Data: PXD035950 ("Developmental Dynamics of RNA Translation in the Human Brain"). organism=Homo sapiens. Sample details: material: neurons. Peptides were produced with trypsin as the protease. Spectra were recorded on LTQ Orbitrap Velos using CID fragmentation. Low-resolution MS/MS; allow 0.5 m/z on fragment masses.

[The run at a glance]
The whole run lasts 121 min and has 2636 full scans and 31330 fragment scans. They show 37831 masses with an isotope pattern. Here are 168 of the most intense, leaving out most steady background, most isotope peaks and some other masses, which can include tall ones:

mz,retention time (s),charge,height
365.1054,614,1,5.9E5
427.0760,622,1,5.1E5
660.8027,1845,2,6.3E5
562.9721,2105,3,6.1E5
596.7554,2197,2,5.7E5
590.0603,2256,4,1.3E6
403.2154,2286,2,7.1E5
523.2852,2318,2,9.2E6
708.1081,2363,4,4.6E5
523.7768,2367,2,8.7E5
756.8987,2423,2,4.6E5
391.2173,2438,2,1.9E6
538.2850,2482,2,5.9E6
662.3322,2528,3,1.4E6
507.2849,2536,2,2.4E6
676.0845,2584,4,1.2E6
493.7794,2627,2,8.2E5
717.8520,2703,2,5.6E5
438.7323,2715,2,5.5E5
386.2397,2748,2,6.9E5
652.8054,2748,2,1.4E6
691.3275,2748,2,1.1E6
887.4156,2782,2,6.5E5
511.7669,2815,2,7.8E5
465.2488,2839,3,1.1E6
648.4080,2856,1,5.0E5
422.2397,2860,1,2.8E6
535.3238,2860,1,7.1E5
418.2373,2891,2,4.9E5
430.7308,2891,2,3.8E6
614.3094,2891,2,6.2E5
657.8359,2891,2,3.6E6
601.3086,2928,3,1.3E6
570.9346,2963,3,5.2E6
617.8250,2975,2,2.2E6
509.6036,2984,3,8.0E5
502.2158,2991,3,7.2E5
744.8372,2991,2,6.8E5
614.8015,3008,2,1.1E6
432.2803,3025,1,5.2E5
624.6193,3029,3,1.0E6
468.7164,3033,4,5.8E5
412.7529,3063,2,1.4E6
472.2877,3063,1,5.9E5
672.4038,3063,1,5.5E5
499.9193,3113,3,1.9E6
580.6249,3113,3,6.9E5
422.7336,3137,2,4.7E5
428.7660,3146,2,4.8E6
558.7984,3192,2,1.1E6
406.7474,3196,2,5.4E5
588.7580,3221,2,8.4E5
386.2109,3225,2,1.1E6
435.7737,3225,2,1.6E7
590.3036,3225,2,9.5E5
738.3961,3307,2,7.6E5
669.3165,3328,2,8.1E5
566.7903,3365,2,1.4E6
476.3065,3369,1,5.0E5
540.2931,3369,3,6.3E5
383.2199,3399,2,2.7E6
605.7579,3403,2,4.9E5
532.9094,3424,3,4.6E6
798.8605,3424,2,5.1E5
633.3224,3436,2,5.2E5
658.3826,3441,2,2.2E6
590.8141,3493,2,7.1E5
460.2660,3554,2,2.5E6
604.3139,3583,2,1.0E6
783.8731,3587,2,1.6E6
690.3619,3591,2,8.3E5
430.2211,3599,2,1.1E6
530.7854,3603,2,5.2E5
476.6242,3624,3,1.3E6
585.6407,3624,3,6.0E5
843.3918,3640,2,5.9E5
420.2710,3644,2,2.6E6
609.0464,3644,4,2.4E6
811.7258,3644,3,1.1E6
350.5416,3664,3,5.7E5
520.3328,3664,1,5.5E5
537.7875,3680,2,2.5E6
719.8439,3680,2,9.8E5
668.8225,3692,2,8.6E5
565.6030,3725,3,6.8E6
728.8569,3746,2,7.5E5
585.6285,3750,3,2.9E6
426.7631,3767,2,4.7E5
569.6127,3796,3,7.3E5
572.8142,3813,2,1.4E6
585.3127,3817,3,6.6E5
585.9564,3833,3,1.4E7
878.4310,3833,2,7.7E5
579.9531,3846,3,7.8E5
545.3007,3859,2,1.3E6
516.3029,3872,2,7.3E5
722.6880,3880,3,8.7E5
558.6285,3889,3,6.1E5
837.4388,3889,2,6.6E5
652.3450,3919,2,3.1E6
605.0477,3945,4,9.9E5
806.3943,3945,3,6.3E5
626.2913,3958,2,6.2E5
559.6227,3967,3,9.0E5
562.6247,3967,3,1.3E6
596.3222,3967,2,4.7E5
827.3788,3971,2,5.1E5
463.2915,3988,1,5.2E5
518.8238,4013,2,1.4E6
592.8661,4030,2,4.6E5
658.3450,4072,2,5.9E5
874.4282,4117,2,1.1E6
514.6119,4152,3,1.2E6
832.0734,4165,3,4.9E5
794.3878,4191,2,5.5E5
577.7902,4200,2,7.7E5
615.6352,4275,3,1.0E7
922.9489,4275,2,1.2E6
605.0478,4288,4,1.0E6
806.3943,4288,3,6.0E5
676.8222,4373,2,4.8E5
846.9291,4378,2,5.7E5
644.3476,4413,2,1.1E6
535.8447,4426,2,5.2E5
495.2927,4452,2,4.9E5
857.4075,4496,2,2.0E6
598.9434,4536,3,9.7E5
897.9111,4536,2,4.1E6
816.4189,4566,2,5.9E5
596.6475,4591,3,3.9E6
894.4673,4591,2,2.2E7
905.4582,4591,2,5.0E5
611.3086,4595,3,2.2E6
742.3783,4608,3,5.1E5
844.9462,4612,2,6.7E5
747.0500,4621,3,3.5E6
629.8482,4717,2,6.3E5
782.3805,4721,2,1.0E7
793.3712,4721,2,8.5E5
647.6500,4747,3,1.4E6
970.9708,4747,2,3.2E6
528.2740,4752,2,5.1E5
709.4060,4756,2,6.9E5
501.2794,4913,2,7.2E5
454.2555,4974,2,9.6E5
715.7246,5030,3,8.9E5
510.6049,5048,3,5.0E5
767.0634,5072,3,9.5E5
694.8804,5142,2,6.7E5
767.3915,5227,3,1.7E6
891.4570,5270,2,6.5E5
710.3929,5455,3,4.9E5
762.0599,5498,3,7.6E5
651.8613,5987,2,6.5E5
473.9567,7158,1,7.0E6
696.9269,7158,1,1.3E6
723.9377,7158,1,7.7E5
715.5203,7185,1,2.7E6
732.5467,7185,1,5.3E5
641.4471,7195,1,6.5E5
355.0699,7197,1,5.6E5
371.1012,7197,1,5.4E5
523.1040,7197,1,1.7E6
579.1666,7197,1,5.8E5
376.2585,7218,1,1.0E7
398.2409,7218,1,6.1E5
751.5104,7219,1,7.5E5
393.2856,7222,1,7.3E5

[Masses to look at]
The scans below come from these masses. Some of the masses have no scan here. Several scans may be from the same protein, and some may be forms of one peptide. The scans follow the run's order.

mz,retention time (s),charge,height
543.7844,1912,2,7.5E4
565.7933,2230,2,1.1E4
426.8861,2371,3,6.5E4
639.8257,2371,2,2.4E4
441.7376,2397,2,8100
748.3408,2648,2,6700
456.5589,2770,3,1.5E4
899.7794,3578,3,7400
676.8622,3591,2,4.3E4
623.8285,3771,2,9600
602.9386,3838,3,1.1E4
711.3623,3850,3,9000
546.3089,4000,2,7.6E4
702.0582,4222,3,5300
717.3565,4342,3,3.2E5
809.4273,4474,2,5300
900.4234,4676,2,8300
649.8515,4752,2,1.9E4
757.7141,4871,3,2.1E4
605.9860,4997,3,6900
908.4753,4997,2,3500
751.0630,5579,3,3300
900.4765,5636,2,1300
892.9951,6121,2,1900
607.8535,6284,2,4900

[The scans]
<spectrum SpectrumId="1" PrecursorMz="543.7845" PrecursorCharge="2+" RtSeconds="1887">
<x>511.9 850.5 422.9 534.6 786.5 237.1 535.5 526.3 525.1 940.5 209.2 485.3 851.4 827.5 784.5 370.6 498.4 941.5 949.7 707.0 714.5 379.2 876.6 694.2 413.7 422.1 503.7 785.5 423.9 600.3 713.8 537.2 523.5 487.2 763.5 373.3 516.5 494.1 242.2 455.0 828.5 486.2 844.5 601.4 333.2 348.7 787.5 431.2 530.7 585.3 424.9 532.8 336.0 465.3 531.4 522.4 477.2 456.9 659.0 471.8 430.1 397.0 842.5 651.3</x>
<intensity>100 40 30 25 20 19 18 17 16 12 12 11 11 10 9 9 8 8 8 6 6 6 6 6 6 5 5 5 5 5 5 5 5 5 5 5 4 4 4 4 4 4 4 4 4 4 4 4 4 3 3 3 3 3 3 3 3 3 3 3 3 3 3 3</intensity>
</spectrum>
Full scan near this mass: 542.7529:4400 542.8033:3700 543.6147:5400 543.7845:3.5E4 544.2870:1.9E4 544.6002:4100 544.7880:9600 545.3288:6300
Assigned peaks:
y3 +LIK: 373.3
y7: 850.5
y8 +V: 949.7
b2 +HV: 237.1
b4 +NM(+15.99): 498.4
b5 +S: 585.3
b6 +E: 714.5
b7 +L: 827.5
b8 +I: 940.5
y4-17: 485.3
b3-18: 333.2
a2: 209.2
y4-17 M+1: 486.2
b7 M+1: 828.5
y7 M+1: 851.4
b8 M+1: 941.5
Candidate: HVNM(+15.99)SELIK
Probability correct: 0.99
Lower-ranked matches: none

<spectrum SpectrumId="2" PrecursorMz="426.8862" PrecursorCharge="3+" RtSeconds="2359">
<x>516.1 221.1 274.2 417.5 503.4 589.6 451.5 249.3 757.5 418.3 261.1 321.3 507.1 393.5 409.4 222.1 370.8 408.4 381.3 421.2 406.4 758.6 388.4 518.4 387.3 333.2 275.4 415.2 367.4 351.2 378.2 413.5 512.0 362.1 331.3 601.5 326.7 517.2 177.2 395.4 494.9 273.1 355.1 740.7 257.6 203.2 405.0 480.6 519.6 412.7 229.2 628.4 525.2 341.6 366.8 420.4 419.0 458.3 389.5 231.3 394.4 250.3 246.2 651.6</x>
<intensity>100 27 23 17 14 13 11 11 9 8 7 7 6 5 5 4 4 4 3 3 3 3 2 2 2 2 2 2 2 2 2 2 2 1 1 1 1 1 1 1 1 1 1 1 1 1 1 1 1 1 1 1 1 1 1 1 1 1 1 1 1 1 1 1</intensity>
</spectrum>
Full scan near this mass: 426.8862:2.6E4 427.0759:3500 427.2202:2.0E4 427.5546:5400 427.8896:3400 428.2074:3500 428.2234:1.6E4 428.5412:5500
Assigned peaks:
y2 +VR: 274.2
y4 +ED: 518.4
y6^2+ +RV: 387.3
y7^2+ +Q: 451.5
y8^2+ +E: 516.1
y9^2+ +F: 589.6
y9^3+: 393.5
b2 +TF: 249.3
b6^2+: 381.3
b8^2+ +ED: 503.4
a2: 221.1
parent-18^3+: 421.2
Candidate: TFEQRVEDVR
Probability correct: 0.99
Lower-ranked matches: none

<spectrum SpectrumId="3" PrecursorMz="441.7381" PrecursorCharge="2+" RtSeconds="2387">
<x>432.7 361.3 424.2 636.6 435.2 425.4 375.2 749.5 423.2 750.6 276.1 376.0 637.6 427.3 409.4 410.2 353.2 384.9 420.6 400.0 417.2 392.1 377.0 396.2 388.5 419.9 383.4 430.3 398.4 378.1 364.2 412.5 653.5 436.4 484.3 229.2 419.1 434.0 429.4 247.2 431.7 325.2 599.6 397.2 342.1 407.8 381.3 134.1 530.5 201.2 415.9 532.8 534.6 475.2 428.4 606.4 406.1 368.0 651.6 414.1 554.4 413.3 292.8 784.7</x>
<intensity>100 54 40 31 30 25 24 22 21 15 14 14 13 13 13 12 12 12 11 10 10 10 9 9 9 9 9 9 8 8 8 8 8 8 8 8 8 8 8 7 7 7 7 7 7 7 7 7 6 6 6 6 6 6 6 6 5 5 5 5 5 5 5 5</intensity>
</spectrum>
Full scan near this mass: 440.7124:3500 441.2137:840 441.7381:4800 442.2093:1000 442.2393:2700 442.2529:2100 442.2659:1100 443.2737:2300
Assigned peaks:
y1 +D: 134.1
y2 +L: 247.2
b3 +VPR: 353.2
b6 +PDA: 636.6
b7 +L: 749.5
y2-18: 229.2
a3: 325.2
parent-18^2+: 432.7
b6 M+1: 637.6
Candidate: VPRPDALD
Probability correct: 0.95
Lower-ranked matches: none

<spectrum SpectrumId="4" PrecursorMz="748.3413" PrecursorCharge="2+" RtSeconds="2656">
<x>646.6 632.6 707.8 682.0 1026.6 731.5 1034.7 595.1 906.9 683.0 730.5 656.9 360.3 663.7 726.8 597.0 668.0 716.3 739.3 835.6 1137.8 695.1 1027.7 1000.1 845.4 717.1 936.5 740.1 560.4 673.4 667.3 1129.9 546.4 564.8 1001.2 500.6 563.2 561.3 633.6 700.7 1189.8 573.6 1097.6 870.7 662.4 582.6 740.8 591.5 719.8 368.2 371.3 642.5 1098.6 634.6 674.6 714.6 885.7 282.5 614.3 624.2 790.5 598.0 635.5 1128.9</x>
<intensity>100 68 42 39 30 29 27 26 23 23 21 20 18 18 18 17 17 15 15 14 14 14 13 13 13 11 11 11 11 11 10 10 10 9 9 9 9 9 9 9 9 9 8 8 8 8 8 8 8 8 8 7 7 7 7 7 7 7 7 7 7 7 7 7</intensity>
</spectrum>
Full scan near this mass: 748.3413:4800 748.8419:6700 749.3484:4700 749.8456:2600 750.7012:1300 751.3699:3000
Assigned peaks:
y3 +YAD: 368.2
y8: 1026.6
y9 +A: 1097.6
b11^2+: 646.6
b12^2+ +A: 682.0
a4: 371.3
parent-18^2+: 739.3
y8 M+1: 1027.7
y9 M+1: 1098.6
Candidate: VAVEAPM(+15.99)REEYAD
Probability correct: 0.99
Lower-ranked matches: none

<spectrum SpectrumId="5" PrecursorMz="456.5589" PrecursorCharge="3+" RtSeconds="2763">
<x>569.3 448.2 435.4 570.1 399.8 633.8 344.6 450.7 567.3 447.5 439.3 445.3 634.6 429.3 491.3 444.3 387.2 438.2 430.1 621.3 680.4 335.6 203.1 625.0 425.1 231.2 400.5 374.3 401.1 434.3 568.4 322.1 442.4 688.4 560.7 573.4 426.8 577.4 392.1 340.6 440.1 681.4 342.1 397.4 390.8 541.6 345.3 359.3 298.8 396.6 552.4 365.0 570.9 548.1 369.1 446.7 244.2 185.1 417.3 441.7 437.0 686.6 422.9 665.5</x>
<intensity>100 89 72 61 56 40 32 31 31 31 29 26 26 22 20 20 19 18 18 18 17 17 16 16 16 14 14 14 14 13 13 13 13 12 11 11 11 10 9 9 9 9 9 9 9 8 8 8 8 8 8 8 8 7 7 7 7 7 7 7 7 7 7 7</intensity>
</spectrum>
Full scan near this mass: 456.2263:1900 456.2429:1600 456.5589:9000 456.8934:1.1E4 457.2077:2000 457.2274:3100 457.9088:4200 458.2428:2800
Assigned peaks:
y5: 567.3
y6 +L: 680.4
y6^2+: 340.6
y9^2+ +PGM(+15.99): 491.3
y10^2+ +R: 569.3
y11^2+ +E: 633.8
b2 +TE: 231.2
b3 +R: 387.2
b6 +PGM(+15.99): 688.4
b6^2+: 344.6
b7^2+ +L: 401.1
b3-18: 369.1
a2: 203.1
a3: 359.3
parent-18^3+: 450.7
y5 M+1: 568.4
y6 M+1: 681.4
Candidate: TERPGM(+15.99)LDFTGK
Probability correct: 0.99
Lower-ranked matches: none

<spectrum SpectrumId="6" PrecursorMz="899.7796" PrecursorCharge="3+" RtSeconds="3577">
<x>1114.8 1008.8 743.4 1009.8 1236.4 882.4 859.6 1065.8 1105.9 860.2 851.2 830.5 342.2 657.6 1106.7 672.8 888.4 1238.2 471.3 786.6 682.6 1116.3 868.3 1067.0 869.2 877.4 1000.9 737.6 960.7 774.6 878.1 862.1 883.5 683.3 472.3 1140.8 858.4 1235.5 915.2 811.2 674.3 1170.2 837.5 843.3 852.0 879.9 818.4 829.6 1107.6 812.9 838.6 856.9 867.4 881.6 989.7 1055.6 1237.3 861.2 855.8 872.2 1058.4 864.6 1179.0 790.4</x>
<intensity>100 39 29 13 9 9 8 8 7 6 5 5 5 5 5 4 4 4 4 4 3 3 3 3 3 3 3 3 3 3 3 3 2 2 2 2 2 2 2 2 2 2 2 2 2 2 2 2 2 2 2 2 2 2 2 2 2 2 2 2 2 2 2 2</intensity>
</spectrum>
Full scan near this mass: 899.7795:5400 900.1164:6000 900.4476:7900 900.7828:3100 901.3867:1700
Assigned peaks:
y5: 674.3
y6 +Y: 837.5
y15^2+: 859.6
y18^2+ +PNS: 1008.8
y19^2+ +N: 1065.8
y20^3+ +P: 743.4
y22^2+ +DE: 1236.4
b3 +LLD: 342.2
b4 +E: 471.3
b6 +PN: 682.6
Candidate: LLDEPNPNSPANSQAAQLYQENKR
Probability correct: 0.90
Lower-ranked matches: none

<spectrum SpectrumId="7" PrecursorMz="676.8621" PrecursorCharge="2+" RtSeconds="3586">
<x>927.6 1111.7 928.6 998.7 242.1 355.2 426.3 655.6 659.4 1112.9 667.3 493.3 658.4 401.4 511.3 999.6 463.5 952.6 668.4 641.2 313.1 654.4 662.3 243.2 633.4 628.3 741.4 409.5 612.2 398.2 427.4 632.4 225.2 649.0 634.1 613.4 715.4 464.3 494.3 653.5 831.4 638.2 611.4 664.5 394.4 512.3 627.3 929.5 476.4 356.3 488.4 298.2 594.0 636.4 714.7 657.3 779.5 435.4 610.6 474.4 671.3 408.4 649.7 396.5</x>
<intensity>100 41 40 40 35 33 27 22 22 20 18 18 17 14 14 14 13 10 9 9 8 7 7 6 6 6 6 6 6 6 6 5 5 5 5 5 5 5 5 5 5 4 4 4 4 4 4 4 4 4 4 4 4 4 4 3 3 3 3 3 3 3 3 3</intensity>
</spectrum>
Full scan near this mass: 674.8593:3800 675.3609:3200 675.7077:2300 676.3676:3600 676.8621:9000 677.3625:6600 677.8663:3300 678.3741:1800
Assigned peaks:
y3 +PER: 401.4
y7: 715.4
y9 +PD: 927.6
y10 +A: 998.7
y11 +I: 1111.7
b2 +IQ: 242.1
b3 +I: 355.2
b4 +A: 426.3
b10: 952.6
b2-17: 225.2
b4-18: 408.4
b4-17: 409.5
b3 M+1: 356.3
b4 M+1: 427.4
y9 M+1: 928.6
y10 M+1: 999.6
y11 M+1: 1112.9
Candidate: IQIAPDSGGLPER
Probability correct: 0.99
Lower-ranked matches: none

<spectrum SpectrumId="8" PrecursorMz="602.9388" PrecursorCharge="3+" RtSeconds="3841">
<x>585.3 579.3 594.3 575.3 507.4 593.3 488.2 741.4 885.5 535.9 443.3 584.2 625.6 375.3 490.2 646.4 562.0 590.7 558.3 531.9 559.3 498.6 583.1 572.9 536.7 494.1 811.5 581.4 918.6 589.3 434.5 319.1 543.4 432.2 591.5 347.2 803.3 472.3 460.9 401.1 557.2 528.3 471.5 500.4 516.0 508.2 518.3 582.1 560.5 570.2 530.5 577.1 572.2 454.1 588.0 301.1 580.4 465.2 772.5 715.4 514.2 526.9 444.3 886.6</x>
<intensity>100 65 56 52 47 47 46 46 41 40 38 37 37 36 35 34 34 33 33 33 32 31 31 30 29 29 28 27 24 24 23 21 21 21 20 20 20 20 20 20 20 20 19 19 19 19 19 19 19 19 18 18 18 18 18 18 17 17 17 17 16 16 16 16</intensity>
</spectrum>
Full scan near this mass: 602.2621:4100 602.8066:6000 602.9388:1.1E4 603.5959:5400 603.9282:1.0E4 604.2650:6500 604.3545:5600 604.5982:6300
Assigned peaks:
y5: 594.3
y11^2+: 490.2
y12^2+ +G: 518.3
y14^2+ +GG: 575.3
b10: 715.4
b11 +G: 772.5
b14^2+ +GGG: 472.3
y3-18 or y6^2+: 347.2
Candidate: PSSGSAGGGGGGGGGGGVNDAFK
Probability correct: 0.75
Lower-ranked matches: none

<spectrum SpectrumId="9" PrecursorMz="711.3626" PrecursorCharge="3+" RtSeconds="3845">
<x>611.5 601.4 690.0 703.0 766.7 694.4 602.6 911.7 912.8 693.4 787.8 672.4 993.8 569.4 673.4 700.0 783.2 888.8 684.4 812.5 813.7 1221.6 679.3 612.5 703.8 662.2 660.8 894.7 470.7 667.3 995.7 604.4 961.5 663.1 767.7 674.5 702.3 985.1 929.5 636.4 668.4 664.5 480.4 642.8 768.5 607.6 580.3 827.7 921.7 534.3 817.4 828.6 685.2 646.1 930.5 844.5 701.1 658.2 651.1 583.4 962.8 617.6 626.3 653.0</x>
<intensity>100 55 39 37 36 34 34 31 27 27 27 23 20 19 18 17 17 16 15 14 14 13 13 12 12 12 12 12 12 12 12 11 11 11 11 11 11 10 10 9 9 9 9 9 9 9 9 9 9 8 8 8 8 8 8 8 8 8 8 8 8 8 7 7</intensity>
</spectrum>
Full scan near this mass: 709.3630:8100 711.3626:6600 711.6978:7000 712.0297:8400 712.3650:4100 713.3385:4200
Assigned peaks:
y5: 601.4
y6 +A: 672.4
y8 +C(+71.04)D: 961.5
y10 +PY: 1221.6
y10^2+: 611.5
y11^2+ +V: 660.8
y15^2+: 888.8
b5: 569.4
b7 +EN: 812.5
b8 +V: 911.7
b13^2+: 766.7
b16^2+ +PTQ: 929.5
y5-18: 583.4
b17^2+ or y17-18^2+: 993.8
Candidate: KDLLVENVPYC(+71.04)DAPTQKQ
Probability correct: 0.99
Lower-ranked matches: none

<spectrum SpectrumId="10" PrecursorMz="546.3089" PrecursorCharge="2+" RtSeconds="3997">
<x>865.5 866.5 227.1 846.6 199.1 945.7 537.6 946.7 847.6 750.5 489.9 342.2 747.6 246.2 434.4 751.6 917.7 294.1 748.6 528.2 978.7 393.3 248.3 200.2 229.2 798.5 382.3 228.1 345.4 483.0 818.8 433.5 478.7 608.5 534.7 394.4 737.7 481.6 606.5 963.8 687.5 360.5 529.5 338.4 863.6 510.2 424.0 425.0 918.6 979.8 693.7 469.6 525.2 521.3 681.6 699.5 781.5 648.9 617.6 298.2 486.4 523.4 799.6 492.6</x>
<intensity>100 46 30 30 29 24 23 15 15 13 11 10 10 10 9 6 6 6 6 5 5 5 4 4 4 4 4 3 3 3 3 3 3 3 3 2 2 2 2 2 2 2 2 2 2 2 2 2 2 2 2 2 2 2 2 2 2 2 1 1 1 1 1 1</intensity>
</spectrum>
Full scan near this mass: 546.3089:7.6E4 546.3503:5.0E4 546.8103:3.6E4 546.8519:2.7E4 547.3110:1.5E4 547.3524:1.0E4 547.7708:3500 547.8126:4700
Assigned peaks:
y2 +FK: 294.1
y3 +V: 393.3
y5 +NV: 606.5
y7 +GS: 750.5
y8 +D: 865.5
y8^2+: 433.5
y9 +L: 978.7
y9^2+: 489.9
b2 +LL: 227.1
b3 +D: 342.2
b8: 798.5
b9 +F: 945.7
a2: 199.1
parent-18^2+: 537.6
y7 M+1: 751.6
b8 M+1: 799.6
y8 M+1: 866.5
b9 M+1: 946.7
y9 M+1: 979.8
Candidate: LLDGSNVVFK
Probability correct: 0.99
Lower-ranked matches: none

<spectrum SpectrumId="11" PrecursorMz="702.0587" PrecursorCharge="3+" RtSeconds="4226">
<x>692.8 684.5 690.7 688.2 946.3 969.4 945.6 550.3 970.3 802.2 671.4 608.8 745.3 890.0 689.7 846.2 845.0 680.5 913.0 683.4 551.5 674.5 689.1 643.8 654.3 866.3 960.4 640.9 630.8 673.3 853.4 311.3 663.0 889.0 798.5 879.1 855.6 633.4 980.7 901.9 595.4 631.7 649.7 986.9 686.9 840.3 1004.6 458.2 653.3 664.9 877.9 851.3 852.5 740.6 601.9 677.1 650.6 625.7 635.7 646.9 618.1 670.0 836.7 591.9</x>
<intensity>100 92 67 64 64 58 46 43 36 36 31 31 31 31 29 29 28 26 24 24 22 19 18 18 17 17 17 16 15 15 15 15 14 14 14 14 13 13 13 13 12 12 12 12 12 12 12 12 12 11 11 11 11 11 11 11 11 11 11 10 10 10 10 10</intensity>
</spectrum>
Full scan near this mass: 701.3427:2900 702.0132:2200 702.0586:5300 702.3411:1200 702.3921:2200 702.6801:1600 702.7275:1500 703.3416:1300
Assigned peaks: none made
Candidate: unassigned

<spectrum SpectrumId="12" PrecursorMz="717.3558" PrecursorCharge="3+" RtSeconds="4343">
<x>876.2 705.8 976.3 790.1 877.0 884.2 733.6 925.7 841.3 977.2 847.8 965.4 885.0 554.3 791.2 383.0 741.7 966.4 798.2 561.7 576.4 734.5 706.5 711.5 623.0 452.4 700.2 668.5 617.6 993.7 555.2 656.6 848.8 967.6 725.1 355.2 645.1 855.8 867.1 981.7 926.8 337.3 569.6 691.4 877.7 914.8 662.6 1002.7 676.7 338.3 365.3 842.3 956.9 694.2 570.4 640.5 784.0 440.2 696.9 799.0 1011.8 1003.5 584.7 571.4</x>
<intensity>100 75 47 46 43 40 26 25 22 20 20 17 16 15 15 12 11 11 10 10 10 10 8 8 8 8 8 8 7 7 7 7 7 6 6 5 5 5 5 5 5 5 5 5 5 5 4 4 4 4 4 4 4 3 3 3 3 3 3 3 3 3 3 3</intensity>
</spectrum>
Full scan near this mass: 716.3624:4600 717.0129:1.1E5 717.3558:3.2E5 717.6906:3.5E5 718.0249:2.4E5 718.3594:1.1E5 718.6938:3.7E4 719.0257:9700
Assigned peaks:
y4: 452.4
y9: 965.4
y10^2+ +R: 561.7
y13^2+ +NTE: 733.6
y14^2+ +I: 790.1
y15^2+ +D: 847.8
y16^2+ +G: 876.2
y17^2+ +V: 925.7
y18^2+ +T: 976.3
b5-17: 440.2
b6-18: 554.3
b16-18^2+ or b16-17^2+: 841.3
y9 M+1: 966.4
Candidate: QATVGDINTERPGMLDFTGK
Probability correct: 0.99
Lower-ranked matches: none

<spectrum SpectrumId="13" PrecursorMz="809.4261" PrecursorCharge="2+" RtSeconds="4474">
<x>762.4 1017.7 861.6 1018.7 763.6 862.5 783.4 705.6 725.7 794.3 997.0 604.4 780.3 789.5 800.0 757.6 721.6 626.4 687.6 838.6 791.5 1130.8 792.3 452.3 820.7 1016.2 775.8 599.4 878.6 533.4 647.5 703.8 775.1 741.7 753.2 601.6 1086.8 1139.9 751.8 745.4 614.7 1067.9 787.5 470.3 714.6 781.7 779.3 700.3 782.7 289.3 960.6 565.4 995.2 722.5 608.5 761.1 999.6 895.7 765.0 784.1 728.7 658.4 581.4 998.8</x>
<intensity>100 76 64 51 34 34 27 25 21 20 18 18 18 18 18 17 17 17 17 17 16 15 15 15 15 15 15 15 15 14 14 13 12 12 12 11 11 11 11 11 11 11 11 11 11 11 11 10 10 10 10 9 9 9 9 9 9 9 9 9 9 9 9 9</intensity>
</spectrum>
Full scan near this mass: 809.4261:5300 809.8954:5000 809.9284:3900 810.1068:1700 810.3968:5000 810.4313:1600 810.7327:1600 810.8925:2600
Assigned peaks:
y2 +NR: 289.3
y4 +ED: 533.4
y5 +A: 604.4
y6 +T: 705.6
y7 +G: 762.4
y8 +V: 861.6
y9 +V: 960.6
y10 +G: 1017.7
y11 +I: 1130.8
y15^2+: 753.2
b6: 601.6
b7 +G: 658.4
b8 +V: 757.6
b5-18: 470.3
b9-18: 838.6
b10-18: 895.7
y8 M+1: 862.5
y10 M+1: 1018.7
Candidate: LSISSIGVVGTAEDNR
Probability correct: 0.99
Lower-ranked matches: none

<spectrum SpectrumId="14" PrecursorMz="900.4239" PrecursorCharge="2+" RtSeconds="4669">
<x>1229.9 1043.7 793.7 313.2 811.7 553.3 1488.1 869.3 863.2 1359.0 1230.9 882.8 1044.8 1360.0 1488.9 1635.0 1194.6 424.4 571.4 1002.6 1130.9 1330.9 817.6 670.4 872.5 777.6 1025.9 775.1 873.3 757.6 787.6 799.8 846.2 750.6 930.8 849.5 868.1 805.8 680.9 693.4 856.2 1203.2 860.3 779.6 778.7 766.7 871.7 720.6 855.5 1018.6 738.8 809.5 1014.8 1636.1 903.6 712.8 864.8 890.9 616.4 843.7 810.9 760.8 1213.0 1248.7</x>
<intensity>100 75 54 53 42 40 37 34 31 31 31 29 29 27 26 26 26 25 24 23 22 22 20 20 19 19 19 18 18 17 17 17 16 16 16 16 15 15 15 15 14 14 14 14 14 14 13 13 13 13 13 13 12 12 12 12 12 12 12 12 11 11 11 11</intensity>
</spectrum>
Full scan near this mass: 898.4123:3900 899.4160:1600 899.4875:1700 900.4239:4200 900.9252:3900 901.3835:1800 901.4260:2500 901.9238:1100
Assigned peaks:
y2 +FM(+15.99): 313.2
y4 +EE: 571.4
y5 +V: 670.4
y6 +S: 757.6
y9 +GSL: 1014.8
y12 +DNS: 1330.9
b8: 843.7
b9 +S: 930.8
b10 +L: 1043.7
b11 +S: 1130.9
b12 +V: 1229.9
b13 +E: 1359.0
b14 +E: 1488.1
b15 +F: 1635.0
y3-18: 424.4
b10 M+1: 1044.8
b12 M+1: 1230.9
b13 M+1: 1360.0
b14 M+1: 1488.9
b15 M+1: 1636.1
Candidate: KLDLDNSGSLSVEEFM(+15.99)
Probability correct: 0.99
Lower-ranked matches: none

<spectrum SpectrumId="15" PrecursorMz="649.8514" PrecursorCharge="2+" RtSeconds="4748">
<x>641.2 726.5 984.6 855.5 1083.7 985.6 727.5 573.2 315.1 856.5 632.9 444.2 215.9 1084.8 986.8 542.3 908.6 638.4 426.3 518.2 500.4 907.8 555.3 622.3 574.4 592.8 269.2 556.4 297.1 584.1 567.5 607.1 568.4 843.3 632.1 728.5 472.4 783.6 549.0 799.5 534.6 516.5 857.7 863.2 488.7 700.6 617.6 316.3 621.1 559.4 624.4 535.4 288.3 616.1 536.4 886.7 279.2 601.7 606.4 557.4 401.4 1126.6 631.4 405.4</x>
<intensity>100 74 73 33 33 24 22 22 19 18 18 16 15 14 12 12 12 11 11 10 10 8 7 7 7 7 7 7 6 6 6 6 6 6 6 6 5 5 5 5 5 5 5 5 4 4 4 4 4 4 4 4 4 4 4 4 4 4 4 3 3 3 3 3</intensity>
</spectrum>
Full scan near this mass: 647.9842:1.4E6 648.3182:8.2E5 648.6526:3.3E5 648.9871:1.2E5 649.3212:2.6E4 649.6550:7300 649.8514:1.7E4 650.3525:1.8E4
Assigned peaks:
y2 +IR: 288.3
y3 +L: 401.4
y6 +PLD: 726.5
y7 +E: 855.5
y8 +E: 984.6
y9 +V: 1083.7
y9^2+: 542.3
y10^2+ +T: 592.8
b2 +NT: 215.9
b3 +V: 315.1
b4 +E: 444.2
b5 +E: 573.2
b3-18: 297.1
b4-18: 426.3
b5-18: 555.3
parent-18^2+: 641.2
b5 M+1: 574.4
y6 M+1: 727.5
y7 M+1: 856.5
y8 M+1: 985.6
y9 M+1: 1084.8
Candidate: NTVEEPLDLIR
Probability correct: 0.99
Lower-ranked matches: none

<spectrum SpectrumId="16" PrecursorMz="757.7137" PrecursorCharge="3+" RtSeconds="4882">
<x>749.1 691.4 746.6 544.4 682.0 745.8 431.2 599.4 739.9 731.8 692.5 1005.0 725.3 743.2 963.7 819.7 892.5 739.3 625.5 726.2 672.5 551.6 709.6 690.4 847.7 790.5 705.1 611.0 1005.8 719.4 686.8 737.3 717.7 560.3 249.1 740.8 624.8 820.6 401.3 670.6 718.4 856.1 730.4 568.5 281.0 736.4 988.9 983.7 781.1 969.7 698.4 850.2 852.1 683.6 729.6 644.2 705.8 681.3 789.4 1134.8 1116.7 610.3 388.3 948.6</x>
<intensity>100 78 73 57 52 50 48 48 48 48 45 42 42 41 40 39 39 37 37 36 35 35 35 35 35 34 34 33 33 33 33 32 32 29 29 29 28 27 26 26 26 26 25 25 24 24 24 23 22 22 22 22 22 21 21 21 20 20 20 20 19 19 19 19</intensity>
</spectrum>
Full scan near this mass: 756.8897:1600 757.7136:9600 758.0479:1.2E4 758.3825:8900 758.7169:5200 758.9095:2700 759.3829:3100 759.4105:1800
Assigned peaks: none made
Candidate: unassigned

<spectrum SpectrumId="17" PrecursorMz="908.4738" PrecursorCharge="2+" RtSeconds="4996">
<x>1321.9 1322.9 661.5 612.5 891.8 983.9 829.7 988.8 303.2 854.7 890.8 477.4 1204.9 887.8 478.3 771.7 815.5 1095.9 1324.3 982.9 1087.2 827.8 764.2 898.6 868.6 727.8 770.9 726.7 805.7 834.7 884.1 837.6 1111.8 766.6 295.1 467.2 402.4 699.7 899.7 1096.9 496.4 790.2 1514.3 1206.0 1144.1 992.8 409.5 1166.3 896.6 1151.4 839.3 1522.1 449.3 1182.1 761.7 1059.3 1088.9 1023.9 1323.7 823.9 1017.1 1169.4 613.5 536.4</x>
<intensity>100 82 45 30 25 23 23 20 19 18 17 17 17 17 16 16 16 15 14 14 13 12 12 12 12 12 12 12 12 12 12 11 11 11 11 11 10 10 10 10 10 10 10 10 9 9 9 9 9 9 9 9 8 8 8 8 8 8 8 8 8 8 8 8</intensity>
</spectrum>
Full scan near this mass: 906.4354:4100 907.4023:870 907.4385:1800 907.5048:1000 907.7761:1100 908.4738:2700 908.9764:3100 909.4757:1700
Assigned peaks:
y2 +QR: 303.2
y3 +V: 402.4
y5 +PL: 612.5
y6 +N: 726.7
y7 +Q: 854.7
y8 +Q: 982.9
y9 +L: 1095.9
y11 +PE: 1321.9
y11^2+: 661.5
y13 +SL: 1522.1
y13^2+: 761.7
b2 +FM(+15.99): 295.1
b7: 834.7
b10 +QQN: 1204.9
y7-17: 837.6
b4-18: 477.4
y5 M+1: 613.5
y9 M+1: 1096.9
b10 M+1: 1206.0
y11 M+1: 1322.9
Candidate: FM(+15.99)SLPELQQNPLVQR
Probability correct: 0.99
Lower-ranked matches: none

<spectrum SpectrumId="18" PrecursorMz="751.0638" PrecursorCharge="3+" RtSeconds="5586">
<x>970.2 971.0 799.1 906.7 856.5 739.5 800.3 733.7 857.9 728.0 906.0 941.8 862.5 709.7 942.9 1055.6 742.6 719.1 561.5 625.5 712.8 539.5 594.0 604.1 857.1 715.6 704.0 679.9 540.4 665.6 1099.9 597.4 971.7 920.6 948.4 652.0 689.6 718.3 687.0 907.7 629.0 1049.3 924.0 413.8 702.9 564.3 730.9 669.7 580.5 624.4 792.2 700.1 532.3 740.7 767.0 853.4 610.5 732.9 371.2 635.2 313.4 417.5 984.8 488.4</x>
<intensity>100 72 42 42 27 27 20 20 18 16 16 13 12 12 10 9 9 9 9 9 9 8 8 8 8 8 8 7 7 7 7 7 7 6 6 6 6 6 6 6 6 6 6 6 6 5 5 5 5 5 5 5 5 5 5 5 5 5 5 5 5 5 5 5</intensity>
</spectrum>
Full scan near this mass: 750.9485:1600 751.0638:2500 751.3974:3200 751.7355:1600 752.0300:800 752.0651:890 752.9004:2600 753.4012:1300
Assigned peaks:
y5: 604.1
y13^2+: 799.1
y14^2+ +D: 856.5
y15^2+ +V: 906.0
y16^2+ +A: 941.8
y17^2+ +G: 970.2
b4: 313.4
b12^2+: 561.5
b10-18: 862.5
Candidate: AAGLGAVDPQLQHFIEVETQK
Probability correct: 0.90
Lower-ranked matches: none

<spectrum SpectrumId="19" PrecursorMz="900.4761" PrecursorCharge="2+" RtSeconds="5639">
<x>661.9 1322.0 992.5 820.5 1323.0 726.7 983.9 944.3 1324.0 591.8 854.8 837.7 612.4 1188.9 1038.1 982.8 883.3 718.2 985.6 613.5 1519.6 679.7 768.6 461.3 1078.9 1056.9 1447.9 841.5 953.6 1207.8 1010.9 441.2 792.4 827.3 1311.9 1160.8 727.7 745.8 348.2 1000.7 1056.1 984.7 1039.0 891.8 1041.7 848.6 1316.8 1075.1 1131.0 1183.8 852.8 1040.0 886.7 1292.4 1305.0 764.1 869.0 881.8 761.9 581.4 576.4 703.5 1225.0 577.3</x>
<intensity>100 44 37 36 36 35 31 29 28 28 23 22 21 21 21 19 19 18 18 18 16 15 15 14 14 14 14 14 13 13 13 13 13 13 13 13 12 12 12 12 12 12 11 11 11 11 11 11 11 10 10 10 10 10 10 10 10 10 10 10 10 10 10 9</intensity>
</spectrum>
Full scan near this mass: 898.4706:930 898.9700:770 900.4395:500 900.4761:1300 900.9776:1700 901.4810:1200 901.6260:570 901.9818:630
Against scan 17, this peptide measures about 16.00 Da lighter. Shared peaks include scan 17's y5, y6, y7, y8, y11 and y13^2+. Moved by the same mass: scan 17's b10 to 1188.9.
Assigned peaks:
y5: 612.4
y6 +N: 726.7
y7 +Q: 854.8
y8 +Q: 982.8
y10 +EL: 1225.0
y11 +P: 1322.0
y12^2+ +L: 718.2
y13^2+ +S: 761.9
y14^2+ +M: 827.3
b5: 576.4
b10: 1188.9
y7-17: 837.7
y9-17: 1078.9
y11-17: 1305.0
b9-18: 1056.9
parent-18^2+: 891.8
y6 M+1: 727.7
y11 M+1: 1323.0
Candidate: FMSLPELQQNPLVQR
Probability correct: 0.99
Lower-ranked matches: none

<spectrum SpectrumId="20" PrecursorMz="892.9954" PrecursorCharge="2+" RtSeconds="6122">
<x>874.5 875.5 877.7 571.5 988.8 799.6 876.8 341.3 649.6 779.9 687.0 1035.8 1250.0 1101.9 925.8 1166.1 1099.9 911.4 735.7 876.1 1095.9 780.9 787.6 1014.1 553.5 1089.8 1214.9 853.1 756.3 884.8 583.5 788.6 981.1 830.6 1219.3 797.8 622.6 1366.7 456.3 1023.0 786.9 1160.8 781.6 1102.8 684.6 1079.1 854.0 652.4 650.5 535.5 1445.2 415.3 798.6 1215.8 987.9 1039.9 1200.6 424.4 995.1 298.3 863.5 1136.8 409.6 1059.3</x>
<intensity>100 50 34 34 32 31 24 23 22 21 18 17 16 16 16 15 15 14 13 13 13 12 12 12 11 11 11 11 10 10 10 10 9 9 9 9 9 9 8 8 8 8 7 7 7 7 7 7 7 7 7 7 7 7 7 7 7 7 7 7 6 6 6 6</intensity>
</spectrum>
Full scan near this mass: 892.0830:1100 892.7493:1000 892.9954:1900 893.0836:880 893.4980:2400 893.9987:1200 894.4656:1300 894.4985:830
Assigned peaks:
y5: 649.6
y7 +PQ: 874.5
y8 +L: 987.9
y9 +N: 1101.9
y10 +L: 1214.9
y13^2+ +ITE: 779.9
b3 +INI: 341.3
b5 +TE: 571.5
b6 +L: 684.6
b10: 1136.8
b11 +L: 1250.0
b4-18: 424.4
b5-18: 553.5
b7-17: 781.6
y5 M+1: 650.5
y7 M+1: 875.5
y9 M+1: 1102.8
y10 M+1: 1215.8
Candidate: INITELNLPQLEM(+15.99)LK
Probability correct: 0.99
Lower-ranked matches: none

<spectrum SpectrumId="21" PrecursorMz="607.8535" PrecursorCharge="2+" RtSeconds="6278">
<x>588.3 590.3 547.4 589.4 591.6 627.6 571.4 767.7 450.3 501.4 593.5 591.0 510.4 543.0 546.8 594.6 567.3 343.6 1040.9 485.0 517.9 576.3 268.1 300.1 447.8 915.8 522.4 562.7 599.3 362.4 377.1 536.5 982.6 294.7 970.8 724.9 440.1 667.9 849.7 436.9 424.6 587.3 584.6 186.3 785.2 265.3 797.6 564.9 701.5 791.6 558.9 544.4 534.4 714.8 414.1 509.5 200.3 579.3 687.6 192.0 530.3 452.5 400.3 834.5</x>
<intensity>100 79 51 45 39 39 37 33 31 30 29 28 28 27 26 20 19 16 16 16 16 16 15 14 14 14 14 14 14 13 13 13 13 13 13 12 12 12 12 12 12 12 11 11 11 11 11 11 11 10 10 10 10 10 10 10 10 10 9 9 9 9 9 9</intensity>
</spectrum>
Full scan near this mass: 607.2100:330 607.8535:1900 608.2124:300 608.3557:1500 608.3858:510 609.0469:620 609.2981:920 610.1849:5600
Assigned peaks:
y5: 501.4
y6 +S: 588.3
y7 +V: 687.6
b3 +SVL: 300.1
b6 +LDV: 627.6
b5-18: 510.4
y6 M+1: 589.4
Candidate: SVLLDVSAGQLL
Probability correct: 0.95
Lower-ranked matches: none

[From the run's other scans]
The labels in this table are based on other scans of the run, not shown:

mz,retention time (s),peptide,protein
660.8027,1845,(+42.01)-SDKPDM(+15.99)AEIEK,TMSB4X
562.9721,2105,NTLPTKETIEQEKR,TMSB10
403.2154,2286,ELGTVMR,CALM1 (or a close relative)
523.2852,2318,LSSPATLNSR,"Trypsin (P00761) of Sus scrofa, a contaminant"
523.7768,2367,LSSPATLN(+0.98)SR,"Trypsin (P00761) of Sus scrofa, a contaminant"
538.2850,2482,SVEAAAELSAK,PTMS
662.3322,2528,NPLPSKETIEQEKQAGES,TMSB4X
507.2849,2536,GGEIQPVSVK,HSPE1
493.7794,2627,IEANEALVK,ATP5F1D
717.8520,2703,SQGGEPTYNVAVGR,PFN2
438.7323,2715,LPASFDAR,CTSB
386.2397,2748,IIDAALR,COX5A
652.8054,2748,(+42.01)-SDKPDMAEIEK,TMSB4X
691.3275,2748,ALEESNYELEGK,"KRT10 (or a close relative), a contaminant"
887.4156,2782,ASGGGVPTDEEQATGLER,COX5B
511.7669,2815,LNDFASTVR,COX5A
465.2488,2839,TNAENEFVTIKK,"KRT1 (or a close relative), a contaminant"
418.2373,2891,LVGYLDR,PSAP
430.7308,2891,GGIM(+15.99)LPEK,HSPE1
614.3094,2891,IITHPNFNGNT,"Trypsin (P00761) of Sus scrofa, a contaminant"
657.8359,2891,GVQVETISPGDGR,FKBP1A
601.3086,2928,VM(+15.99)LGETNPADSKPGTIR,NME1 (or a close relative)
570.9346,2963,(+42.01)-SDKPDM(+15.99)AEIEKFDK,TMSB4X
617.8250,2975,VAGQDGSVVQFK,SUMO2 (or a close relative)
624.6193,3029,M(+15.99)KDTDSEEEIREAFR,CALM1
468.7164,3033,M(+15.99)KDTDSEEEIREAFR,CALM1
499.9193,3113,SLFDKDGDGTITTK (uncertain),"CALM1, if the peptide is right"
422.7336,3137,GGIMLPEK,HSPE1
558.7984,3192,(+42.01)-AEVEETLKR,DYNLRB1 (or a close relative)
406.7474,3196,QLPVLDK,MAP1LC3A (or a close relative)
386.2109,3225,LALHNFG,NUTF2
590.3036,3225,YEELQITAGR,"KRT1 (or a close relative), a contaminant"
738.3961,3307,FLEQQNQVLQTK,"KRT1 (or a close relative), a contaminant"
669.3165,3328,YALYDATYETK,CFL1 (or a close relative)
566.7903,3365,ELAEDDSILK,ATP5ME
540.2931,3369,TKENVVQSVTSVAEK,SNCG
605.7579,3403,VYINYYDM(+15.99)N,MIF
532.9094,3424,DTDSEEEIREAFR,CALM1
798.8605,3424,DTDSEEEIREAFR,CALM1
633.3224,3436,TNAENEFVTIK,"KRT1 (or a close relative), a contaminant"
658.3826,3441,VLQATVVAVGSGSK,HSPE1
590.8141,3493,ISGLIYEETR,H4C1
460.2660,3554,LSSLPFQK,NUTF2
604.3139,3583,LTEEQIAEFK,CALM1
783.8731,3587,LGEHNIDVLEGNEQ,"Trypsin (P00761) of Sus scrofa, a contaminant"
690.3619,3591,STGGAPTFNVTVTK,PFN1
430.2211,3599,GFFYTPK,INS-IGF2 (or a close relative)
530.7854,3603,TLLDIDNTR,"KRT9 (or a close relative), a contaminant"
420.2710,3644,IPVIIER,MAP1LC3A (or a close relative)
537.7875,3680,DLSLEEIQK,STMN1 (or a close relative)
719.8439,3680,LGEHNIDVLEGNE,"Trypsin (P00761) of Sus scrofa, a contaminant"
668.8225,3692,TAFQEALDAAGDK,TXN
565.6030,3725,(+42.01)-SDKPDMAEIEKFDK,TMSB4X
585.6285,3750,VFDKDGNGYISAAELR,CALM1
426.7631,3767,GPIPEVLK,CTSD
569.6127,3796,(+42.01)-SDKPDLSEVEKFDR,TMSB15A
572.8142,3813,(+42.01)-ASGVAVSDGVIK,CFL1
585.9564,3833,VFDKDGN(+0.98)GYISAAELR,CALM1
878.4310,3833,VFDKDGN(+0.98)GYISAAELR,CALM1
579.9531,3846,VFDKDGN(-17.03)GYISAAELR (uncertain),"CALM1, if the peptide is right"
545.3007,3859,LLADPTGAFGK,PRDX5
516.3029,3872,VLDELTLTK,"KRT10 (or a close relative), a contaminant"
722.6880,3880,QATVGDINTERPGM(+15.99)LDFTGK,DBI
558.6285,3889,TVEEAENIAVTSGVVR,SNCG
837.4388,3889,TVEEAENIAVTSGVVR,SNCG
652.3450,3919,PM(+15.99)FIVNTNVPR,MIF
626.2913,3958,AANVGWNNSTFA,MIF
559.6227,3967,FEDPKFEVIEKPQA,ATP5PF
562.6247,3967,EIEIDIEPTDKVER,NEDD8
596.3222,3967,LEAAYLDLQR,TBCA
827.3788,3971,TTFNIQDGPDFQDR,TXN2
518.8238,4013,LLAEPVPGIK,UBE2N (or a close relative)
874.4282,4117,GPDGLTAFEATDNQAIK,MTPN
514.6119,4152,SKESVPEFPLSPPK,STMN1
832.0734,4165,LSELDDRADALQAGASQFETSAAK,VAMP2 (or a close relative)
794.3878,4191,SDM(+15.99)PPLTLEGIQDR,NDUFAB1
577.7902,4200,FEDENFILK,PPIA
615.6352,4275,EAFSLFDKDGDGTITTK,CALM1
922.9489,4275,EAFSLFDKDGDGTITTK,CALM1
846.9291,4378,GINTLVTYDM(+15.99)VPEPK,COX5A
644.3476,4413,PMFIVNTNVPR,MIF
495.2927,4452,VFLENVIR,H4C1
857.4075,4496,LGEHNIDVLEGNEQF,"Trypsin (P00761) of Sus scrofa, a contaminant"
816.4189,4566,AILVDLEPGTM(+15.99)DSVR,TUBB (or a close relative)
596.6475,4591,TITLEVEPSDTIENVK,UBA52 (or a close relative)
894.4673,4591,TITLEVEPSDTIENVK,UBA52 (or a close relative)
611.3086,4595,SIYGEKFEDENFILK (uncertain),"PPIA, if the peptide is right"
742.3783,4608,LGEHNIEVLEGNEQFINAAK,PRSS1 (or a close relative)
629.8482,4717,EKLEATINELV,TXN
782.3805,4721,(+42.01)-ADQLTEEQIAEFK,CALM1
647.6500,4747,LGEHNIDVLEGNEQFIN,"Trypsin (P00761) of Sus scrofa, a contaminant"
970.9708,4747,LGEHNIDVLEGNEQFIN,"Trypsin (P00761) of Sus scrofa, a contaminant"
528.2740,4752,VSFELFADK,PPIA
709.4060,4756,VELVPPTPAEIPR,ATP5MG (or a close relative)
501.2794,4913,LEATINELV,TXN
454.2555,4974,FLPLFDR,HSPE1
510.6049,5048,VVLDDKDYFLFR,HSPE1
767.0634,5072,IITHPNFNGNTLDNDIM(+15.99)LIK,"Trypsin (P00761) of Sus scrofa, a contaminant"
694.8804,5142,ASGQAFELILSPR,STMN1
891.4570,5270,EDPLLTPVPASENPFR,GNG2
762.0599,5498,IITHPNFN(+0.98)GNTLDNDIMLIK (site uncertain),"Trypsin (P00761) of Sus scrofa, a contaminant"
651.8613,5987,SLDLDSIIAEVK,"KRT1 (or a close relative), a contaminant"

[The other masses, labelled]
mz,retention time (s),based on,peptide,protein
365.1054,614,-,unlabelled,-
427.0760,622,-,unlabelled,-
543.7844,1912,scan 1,HVNM(+15.99)SELIK,MAP1LC3B2 (or a close relative)
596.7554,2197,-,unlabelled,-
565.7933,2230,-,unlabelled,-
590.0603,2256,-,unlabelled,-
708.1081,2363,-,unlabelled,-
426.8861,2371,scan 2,TFEQRVEDVR,MAP1LC3B2 (or a close relative)
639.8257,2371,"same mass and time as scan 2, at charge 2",TFEQRVEDVR,MAP1LC3B2 (or a close relative)
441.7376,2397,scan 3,VPRPDALD,RETREG3
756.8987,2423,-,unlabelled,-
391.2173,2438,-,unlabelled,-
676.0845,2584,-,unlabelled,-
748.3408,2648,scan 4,VAVEAPM(+15.99)REEYAD,RTN4
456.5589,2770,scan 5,TERPGM(+15.99)LDFTGK,DBI
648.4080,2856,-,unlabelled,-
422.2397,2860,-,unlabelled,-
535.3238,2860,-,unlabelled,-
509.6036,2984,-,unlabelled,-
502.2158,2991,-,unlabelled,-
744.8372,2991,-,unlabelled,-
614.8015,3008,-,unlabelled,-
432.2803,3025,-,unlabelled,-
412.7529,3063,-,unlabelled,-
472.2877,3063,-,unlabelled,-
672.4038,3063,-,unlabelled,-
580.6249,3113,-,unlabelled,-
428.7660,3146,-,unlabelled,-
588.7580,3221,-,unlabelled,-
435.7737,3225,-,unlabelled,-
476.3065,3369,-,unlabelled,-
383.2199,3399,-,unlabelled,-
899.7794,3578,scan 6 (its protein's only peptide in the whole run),LLDEPNPNSPANSQAAQLYQENKR,UBE2B (or a close relative) (rests on one peptide)
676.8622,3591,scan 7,IQIAPDSGGLPER,FUBP1
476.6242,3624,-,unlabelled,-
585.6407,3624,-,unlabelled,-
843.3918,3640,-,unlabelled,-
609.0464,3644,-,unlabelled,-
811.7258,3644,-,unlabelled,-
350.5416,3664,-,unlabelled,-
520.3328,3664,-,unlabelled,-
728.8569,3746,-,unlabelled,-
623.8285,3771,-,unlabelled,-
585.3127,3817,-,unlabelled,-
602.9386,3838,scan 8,PSSGSAGGGGGGGGGGGVNDAFK (uncertain),"FUBP1, if the peptide is right"
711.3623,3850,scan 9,KDLLVENVPYC(+71.04)DAPTQKQ,LYRM7
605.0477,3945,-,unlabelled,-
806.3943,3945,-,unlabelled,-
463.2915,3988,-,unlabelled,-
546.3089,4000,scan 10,LLDGSNVVFK,PFDN6
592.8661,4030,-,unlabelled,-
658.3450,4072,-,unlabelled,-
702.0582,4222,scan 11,unlabelled,-
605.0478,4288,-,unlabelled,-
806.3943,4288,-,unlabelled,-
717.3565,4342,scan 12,QATVGDINTERPGMLDFTGK,DBI
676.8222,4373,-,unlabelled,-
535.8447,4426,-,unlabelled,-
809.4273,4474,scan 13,LSISSIGVVGTAEDNR,DDT (or a close relative)
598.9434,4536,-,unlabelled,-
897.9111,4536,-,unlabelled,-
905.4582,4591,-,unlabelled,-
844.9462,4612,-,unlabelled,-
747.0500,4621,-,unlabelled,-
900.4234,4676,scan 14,KLDLDNSGSLSVEEFM(+15.99),PPP3R1
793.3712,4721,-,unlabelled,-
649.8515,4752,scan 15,NTVEEPLDLIR,LSM3
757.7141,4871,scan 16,unlabelled,-
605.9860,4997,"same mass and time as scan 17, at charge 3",FM(+15.99)SLPELQQNPLVQR,PPP3R1
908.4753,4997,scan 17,FM(+15.99)SLPELQQNPLVQR,PPP3R1
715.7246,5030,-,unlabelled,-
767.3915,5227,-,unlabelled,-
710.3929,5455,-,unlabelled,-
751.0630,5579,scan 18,AAGLGAVDPQLQHFIEVETQK,TIMM8A
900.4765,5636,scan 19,FMSLPELQQNPLVQR,PPP3R1
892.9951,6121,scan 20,INITELNLPQLEM(+15.99)LK,PFDN5
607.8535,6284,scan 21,SVLLDVSAGQLL,PLBD2
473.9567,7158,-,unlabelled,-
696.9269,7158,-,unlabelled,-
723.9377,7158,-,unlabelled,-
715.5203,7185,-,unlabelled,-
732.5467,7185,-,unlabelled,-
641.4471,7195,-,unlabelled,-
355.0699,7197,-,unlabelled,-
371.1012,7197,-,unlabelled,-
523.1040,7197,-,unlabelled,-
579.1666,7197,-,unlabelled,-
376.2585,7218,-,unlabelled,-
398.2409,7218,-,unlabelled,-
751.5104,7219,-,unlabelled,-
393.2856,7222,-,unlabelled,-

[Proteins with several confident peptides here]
- Scans 1 and 2: 2 peptides of Microtubule-associated protein 1 light chain 3 beta 2 (MAP1LC3B2, A6NCE7). These scans cover residues 12-21 and 57-65 of its 125 residues. Each could also come from a close relative.
- Scans 5 and 12: 2 peptides of Acyl-CoA-binding protein (DBI, P07108). These scans cover residues 34-53 of its 87 residues.
- Scans 14, 17 and 19: 2 peptides of Calcineurin subunit B type 1 (PPP3R1, P63098). These scans cover residues 29-57 of its 170 residues.